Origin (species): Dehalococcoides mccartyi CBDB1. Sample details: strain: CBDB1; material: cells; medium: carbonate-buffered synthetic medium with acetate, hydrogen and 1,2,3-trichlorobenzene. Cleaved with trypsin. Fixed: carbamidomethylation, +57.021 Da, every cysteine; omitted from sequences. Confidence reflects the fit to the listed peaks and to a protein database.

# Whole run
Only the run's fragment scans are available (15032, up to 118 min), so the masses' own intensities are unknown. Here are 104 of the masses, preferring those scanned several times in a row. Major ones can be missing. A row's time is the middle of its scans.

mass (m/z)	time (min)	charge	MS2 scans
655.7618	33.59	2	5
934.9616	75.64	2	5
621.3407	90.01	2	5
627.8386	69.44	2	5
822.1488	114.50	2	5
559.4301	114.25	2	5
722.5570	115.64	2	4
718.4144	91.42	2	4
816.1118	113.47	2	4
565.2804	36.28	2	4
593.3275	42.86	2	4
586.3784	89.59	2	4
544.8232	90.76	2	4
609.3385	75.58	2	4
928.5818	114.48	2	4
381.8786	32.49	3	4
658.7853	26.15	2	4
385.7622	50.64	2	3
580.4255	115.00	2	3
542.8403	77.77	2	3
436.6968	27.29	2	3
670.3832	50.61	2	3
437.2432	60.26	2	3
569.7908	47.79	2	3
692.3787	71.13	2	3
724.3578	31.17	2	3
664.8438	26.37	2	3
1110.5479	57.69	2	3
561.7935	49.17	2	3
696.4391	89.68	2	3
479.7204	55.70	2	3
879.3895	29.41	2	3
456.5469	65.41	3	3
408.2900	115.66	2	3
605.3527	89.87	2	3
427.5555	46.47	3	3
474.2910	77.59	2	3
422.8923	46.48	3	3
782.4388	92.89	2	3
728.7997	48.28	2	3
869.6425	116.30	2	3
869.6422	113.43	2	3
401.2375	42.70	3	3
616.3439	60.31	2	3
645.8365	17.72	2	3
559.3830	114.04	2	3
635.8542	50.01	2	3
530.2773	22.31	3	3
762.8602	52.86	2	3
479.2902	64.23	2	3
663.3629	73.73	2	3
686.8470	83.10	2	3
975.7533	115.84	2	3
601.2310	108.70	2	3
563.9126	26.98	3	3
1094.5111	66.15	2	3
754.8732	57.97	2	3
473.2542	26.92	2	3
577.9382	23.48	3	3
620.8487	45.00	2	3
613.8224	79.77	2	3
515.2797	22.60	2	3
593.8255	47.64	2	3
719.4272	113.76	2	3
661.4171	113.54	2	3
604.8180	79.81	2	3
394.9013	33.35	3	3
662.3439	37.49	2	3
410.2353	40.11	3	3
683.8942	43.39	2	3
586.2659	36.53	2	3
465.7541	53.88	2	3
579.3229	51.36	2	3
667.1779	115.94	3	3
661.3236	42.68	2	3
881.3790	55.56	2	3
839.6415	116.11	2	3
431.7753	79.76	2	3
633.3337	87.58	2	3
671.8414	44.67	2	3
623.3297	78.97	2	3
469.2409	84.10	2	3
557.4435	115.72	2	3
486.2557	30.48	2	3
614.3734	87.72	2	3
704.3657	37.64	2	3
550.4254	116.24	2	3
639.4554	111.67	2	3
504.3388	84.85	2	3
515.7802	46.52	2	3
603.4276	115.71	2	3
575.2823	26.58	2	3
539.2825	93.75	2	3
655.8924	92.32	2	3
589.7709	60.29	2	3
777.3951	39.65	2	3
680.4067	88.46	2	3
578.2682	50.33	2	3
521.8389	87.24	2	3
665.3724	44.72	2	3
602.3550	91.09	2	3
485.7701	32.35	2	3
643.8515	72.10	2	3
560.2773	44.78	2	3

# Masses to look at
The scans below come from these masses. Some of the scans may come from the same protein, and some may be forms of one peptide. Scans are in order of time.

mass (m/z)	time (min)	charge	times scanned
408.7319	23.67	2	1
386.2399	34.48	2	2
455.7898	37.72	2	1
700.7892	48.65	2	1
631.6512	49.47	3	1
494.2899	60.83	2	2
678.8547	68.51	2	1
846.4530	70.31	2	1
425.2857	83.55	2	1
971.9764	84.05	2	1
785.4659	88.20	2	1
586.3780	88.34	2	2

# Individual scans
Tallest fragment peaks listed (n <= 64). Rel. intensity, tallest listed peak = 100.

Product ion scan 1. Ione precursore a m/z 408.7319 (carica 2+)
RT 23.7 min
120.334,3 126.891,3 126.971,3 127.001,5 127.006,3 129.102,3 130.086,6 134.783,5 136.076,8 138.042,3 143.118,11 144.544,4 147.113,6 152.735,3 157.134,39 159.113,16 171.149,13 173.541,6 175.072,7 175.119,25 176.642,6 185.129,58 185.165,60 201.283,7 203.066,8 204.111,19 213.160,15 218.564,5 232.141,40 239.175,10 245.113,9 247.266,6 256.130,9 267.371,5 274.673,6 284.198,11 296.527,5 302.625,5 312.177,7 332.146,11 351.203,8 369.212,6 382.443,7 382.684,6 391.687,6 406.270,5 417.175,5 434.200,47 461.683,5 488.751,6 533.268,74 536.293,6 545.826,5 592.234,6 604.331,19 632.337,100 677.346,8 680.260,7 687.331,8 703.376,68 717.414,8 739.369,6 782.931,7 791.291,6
Sequences that fit:
#1 IAVVSDGR 0.99
From: Pseudouridine synthase (cbdbA1328, A0A916NVR6)
Identified fragments: y1 = 175.119, y2 = 232.141, y4 = 434.200, y5 = 533.268, y6 = 632.337, y7 = 703.376, b2 = 185.129, b3 = 284.198, y4-NH3 = 417.175, a2 = 157.134, internal SD-CO = 175.072, internal SD = 203.066

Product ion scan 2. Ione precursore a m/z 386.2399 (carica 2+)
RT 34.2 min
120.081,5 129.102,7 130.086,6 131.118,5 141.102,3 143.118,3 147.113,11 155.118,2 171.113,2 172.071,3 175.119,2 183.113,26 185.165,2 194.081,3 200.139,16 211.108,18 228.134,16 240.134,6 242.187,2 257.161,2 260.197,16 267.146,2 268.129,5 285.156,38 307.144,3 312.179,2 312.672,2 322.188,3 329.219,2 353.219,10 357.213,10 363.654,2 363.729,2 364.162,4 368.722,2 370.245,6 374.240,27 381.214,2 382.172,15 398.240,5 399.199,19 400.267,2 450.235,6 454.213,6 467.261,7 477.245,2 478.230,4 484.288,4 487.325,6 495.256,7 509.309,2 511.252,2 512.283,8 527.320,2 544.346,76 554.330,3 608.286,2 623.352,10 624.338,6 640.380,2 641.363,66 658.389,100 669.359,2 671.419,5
Sequences that fit:
#1 LNGLNIK 0.99
From: DAK2 domain protein (cbdbA1187, A0A916KMW4)
Identified fragments: y1 = 147.113, y2 = 260.197, y3 = 374.240, y4 = 487.325, y5 = 544.346, y6 = 658.389, b2 = 228.134, b3 = 285.156, b4 = 398.240, b5 = 512.283, y1-H2O = 129.102, y1-NH3 = 130.086, y2-H2O = 242.187, y3-NH3 = 357.213, y5-NH3 = 527.320, y6-NH3 = 641.363, b2-NH3 = 211.108, b3-H2O = 267.146, b3-NH3 = 268.129, b4-NH3 = 381.214, b5-NH3 = 495.256, a2 = 200.139, a3 = 257.161, a4 = 370.245, a5 = 484.288, internal GL-CO = 143.118, internal GL = 171.113, internal NG = 172.071, internal NGLN = 399.199

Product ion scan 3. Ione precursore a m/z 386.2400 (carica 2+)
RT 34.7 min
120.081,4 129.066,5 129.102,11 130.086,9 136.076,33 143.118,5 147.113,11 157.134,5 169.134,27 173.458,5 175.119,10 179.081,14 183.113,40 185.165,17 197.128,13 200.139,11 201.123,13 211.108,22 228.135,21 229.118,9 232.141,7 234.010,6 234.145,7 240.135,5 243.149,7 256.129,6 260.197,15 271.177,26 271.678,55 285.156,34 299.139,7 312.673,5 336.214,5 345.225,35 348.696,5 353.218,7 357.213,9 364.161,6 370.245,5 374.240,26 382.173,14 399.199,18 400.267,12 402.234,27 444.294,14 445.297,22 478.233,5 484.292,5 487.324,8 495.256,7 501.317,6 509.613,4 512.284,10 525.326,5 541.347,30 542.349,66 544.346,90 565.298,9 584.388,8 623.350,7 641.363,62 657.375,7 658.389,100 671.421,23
The same precursor as scan 2. Recurring here: that scan's b3, b5, y1, y2, y3, y4, y5 and y6.
Sequences that fit:
#1 LNGLNIK 0.99
From: DAK2 domain protein (cbdbA1187, A0A916KMW4)
Identified fragments: y1 = 147.113, y2 = 260.197, y3 = 374.240, y4 = 487.324, y5 = 544.346, y6 = 658.389, b2 = 228.135, b3 = 285.156, b5 = 512.284, y1-H2O = 129.102, y1-NH3 = 130.086, y3-NH3 = 357.213, y6-NH3 = 641.363, b2-NH3 = 211.108, b5-NH3 = 495.256, a2 = 200.139, a5 = 484.292, internal NGLN = 399.199

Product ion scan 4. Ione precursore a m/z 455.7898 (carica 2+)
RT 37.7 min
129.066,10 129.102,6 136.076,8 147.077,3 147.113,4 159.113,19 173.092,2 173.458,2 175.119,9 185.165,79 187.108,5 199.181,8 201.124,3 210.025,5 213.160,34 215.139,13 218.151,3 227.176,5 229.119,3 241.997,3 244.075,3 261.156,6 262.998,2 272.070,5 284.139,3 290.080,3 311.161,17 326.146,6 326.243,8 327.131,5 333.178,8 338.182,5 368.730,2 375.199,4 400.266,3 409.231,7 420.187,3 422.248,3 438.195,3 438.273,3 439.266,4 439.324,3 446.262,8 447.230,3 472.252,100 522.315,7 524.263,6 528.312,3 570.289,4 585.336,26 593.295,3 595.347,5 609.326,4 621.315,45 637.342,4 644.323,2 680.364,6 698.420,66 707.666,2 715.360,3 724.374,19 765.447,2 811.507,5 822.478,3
Sequences that fit:
#1 VIILPNNK 0.99
From: DAK2 domain protein (cbdbA1187, A0A916KMW4)
Identified fragments: y1 = 147.113, y2 = 261.156, y3 = 375.199, y4 = 472.252, y5 = 585.336, y6 = 698.420, y7 = 811.507, b2 = 213.160, b3 = 326.243, b4 = 439.324, y1-H2O = 129.102, a2 = 185.165, internal II-CO = 199.181, internal II = 227.176, internal PNN = 326.146, internal ILPN = 438.273

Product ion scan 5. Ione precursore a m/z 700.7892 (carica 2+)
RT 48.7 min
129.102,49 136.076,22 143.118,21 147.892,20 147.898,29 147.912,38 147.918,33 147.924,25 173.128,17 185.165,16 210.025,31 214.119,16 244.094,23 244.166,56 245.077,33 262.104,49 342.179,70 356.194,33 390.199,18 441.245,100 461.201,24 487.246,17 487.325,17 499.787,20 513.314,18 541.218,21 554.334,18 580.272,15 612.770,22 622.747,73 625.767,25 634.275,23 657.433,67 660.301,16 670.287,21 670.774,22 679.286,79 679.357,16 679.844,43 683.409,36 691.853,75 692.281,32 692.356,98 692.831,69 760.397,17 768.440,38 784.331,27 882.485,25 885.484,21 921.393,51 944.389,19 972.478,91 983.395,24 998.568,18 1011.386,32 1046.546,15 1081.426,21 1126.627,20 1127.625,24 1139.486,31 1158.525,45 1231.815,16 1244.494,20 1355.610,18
Sequences that fit:
#1 [Carbamyl]-IYCHSCFKQD 0.75
#2 other 0.25
From: Uncharacterized protein (cbdbA1174, A0A916KMX3), if the peptide is right
Identified fragments: y2 = 262.104, y3 = 390.199, y6 = 784.331, y7 = 921.393, y7^2 = 461.201, y8 = 1081.426, y8^2 = 541.218, y9 = 1244.494, y9^2 = 622.747, b7 = 1011.386, b8 = 1139.486, b9^2 = 634.275, y2-H2O = 244.094, y2-NH3 = 245.077, y5-H2O = 679.286, b9-NH3^2 = 625.767, a1 = 129.102, a7 = 983.395, p-NH3^2 = 692.281, Imm-Y = 136.076

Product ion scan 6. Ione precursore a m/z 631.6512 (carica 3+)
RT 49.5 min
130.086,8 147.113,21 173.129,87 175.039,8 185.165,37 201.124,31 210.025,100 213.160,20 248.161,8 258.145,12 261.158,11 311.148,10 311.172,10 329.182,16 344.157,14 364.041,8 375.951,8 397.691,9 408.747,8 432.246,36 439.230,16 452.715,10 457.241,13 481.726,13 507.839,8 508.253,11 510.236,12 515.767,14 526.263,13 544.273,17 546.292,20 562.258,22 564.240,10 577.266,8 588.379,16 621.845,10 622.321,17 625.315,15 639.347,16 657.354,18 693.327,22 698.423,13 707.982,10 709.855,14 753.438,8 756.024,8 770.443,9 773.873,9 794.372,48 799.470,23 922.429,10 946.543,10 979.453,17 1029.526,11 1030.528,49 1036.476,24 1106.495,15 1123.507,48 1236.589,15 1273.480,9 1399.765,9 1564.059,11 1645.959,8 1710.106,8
Sequences that fit:
#1 SLGAQSIISGGQTM[Oxidation]NPSTK 0.99
From: DAK2 domain protein (cbdbA1187, A0A916KMW4)
Identified fragments: y1 = 147.113, y2 = 248.161, y4 = 432.246, y5 = 546.292, y6 = 693.327, y7 = 794.372, y7^2 = 397.691, y8 = 922.429, y9 = 979.453, y10 = 1036.476, y11 = 1123.507, y11^2 = 562.258, y12 = 1236.589, b2 = 201.124, b3 = 258.145, b4 = 329.182, b5 = 457.241, b6 = 544.273, b7 = 657.354, b8 = 770.443, y1-NH3 = 130.086, y8-H2O^2 = 452.715, y14-H2O^2 = 709.855, b4-H2O = 311.172, b5-H2O = 439.230, b6-H2O = 526.263, b7-H2O = 639.347, a2 = 173.129, internal GAQS = 344.157

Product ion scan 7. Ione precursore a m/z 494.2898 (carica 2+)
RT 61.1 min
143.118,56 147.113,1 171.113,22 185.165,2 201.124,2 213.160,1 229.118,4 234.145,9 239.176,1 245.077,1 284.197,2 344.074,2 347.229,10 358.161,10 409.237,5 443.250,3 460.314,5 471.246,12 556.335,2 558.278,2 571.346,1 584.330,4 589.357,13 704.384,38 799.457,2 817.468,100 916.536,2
Sequences that fit:
#1 AVLDEIISK 0.99
From: DAK2 domain protein (cbdbA1187, A0A916KMW4)
Identified fragments: y1 = 147.113, y2 = 234.145, y3 = 347.229, y4 = 460.314, y5 = 589.357, y6 = 704.384, y7 = 817.468, y7^2 = 409.237, y8 = 916.536, b2 = 171.113, b3 = 284.197, y5-H2O = 571.346, y7-H2O = 799.457, a2 = 143.118, internal VL-CO = 185.165, internal IS = 201.124, internal VL = 213.160, internal LD = 229.118, internal DE = 245.077, internal LDE = 358.161, internal EIIS = 443.250, internal LDEI = 471.246

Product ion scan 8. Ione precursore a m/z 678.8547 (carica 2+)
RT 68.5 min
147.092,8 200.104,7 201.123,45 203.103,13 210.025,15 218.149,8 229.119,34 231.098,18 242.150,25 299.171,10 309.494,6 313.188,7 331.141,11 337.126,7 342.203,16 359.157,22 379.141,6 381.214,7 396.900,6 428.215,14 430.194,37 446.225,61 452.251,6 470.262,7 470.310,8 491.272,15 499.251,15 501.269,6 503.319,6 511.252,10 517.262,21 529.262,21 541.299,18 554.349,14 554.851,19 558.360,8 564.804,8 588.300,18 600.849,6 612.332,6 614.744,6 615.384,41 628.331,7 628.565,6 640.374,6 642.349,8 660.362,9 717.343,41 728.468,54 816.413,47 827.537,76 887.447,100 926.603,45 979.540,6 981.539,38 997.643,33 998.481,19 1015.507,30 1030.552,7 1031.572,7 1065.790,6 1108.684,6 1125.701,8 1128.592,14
Sequences that fit:
#1 DILQAVEAAPSDK 0.99
From: DAK2 domain protein (cbdbA1187, A0A916KMW4)
Identified fragments: y4 = 446.225, y5 = 517.262, y6 = 588.300, y7 = 717.343, y8 = 816.413, y9 = 887.447, y10 = 1015.507, y11 = 1128.592, y11^2 = 564.804, b2 = 229.119, b3 = 342.203, b4 = 470.262, b5 = 541.299, y4-H2O = 428.215, y5-H2O = 499.251, y10-NH3 = 998.481, y12-H2O^2 = 612.332, b4-H2O = 452.251, a2 = 201.123, internal QA = 200.104, internal LQ = 242.150, internal QAV = 299.171, internal LQA = 313.188
Probably mixed in: TEQAVVIGNLIAK/2 at m/z 678.40, with y2 = 218.149, b2 = 231.098, b3 = 359.157, b4 = 430.194, b5 = 529.262, y5 = 558.360, y6 = 615.384, b6 = 628.331, y7 = 728.468, y8 = 827.537, y9 = 926.603, y10 = 997.643, y11 = 1125.701

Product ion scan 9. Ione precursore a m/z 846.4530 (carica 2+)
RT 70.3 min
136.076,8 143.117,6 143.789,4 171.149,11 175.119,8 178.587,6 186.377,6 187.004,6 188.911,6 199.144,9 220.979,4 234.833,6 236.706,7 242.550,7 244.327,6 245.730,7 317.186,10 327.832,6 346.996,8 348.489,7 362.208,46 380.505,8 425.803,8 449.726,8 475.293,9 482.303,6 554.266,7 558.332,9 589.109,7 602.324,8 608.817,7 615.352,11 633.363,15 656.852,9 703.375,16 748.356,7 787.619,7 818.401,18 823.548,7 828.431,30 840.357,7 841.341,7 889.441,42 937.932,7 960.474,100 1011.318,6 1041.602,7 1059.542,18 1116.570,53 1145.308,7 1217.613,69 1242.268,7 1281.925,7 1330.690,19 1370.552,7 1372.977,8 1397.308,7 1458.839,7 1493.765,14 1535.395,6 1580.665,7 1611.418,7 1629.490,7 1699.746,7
Sequences that fit:
#1 VVYLTGVAADTAENIR 0.99
From: Uncharacterized protein (cbdbA1174, A0A916KMX3)
Identified fragments: y1 = 175.119, y5 = 602.324, y6 = 703.375, y7 = 818.401, y8 = 889.441, y9 = 960.474, y10 = 1059.542, y11 = 1116.570, y12 = 1217.613, y13 = 1330.690, y14 = 1493.765, b2 = 199.144, b3 = 362.208, b4 = 475.293, b6 = 633.363, y13-H2O^2 = 656.852, b5-H2O = 558.332, b6-H2O = 615.352, a2 = 171.149, Imm-Y = 136.076

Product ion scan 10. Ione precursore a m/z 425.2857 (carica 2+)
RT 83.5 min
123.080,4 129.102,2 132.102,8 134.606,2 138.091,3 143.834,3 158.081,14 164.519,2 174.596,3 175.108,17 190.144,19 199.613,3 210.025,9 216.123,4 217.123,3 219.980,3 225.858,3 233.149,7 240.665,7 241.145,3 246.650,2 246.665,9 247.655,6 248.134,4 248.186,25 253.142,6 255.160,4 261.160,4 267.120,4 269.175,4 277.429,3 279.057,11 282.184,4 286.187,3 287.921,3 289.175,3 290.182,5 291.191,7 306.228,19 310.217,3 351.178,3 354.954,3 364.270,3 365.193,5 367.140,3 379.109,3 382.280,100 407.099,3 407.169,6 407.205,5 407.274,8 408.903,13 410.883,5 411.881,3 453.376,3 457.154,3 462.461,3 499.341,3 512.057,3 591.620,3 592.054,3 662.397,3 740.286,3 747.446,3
Sequences that fit: no peptide assigned

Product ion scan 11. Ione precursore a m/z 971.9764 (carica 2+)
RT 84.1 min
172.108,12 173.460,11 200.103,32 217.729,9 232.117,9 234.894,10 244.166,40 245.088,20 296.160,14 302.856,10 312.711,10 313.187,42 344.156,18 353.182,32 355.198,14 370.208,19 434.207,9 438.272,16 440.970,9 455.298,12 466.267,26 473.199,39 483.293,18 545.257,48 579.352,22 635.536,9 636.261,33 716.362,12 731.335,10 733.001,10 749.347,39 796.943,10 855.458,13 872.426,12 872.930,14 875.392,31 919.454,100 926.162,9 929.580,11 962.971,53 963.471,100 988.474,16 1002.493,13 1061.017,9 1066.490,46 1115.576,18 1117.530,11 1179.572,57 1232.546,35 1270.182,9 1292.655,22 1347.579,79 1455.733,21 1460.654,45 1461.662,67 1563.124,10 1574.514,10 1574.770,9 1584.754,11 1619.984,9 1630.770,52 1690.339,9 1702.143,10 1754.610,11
Sequences that fit:
#1 QAIGLLDDELCAVGDEPK 0.99
From: DAK2 domain protein (cbdbA1187, A0A916KMW4)
Identified fragments: y2 = 244.166, y5 = 545.257, y8 = 875.392, y9 = 988.474, y10 = 1117.530, y11 = 1232.546, y12 = 1347.579, y13 = 1460.654, y15 = 1630.770, y16^2 = 872.426, b2 = 200.103, b3 = 313.187, b4 = 370.208, b5 = 483.293, b14 = 1455.733, y3-H2O = 355.198, b3-NH3 = 296.160, b4-NH3 = 353.182, b5-NH3 = 466.267, b6-NH3 = 579.352, a2 = 172.108, a5 = 455.298, p-H2O^2 = 962.971, p-NH3^2 = 963.471, y16^2 13C = 872.930, y13 13C = 1461.662

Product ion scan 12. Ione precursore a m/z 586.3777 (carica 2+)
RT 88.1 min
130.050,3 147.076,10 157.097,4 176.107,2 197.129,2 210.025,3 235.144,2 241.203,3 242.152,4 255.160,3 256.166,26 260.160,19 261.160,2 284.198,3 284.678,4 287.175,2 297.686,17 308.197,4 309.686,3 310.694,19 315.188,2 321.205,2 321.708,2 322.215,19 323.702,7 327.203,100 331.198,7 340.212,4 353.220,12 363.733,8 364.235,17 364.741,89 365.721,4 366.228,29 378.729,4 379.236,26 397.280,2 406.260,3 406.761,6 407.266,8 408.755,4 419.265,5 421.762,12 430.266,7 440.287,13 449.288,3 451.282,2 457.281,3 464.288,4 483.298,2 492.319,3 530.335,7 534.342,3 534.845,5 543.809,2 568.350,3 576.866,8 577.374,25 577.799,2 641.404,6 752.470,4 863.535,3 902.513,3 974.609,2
Sequences that fit: unknown

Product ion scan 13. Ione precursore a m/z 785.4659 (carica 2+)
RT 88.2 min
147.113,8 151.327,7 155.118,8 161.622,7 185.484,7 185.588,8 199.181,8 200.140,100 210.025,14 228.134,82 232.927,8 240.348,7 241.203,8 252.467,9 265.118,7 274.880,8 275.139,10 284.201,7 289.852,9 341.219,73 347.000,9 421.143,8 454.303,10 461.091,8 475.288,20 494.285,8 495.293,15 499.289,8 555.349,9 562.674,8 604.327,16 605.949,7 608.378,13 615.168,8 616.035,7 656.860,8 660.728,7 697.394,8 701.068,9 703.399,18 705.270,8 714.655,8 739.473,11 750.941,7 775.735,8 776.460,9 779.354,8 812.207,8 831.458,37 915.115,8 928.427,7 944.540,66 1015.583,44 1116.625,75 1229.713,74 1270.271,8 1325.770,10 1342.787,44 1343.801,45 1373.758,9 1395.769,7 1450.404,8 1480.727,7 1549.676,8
Sequences that fit:
#1 NIILTAIQVENLTK 0.99
From: DAK2 domain protein (cbdbA1187, A0A916KMW4)
Identified fragments: y1 = 147.113, y4 = 475.288, y5 = 604.327, y6 = 703.399, y7 = 831.458, y8 = 944.540, y9 = 1015.583, y10 = 1116.625, y11 = 1229.713, y12 = 1342.787, b2 = 228.134, b3 = 341.219, b4 = 454.303, b5 = 555.349, b7 = 739.473, y9-H2O^2 = 499.289, y12-NH3 = 1325.770, b6-H2O = 608.378, a2 = 200.140, p-H2O^2 = 776.460, y12 13C = 1343.801

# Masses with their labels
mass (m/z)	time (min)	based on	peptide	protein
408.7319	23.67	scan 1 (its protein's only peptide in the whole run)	IAVVSDGR	Pseudouridine synthase (A0A916NVR6) (rests on one peptide)
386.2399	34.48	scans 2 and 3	LNGLNIK	DAK2 domain protein (A0A916KMW4)
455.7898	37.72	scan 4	VIILPNNK	DAK2 domain protein (A0A916KMW4)
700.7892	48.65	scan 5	[Carbamyl]-IYCHSCFKQD (uncertain)	Uncharacterized protein (A0A916KMX3), if the peptide is right
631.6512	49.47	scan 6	SLGAQSIISGGQTM[Oxidation]NPSTK	DAK2 domain protein (A0A916KMW4)
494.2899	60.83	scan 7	AVLDEIISK	DAK2 domain protein (A0A916KMW4)
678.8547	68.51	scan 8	DILQAVEAAPSDK	DAK2 domain protein (A0A916KMW4)
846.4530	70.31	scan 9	VVYLTGVAADTAENIR	Uncharacterized protein (A0A916KMX3)
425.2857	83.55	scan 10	unassigned	-
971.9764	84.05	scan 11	QAIGLLDDELCAVGDEPK	DAK2 domain protein (A0A916KMW4)
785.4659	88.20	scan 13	NIILTAIQVENLTK	DAK2 domain protein (A0A916KMW4)
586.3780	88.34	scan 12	unassigned	-

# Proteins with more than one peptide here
- Scans 2, 3, 4, 6, 7, 8, 11 and 13: 7 peptides of DAK2 domain protein (cbdbA1187, A0A916KMW4). These scans cover residues 346-399, 454-460 and 463-489 of its 544 residues.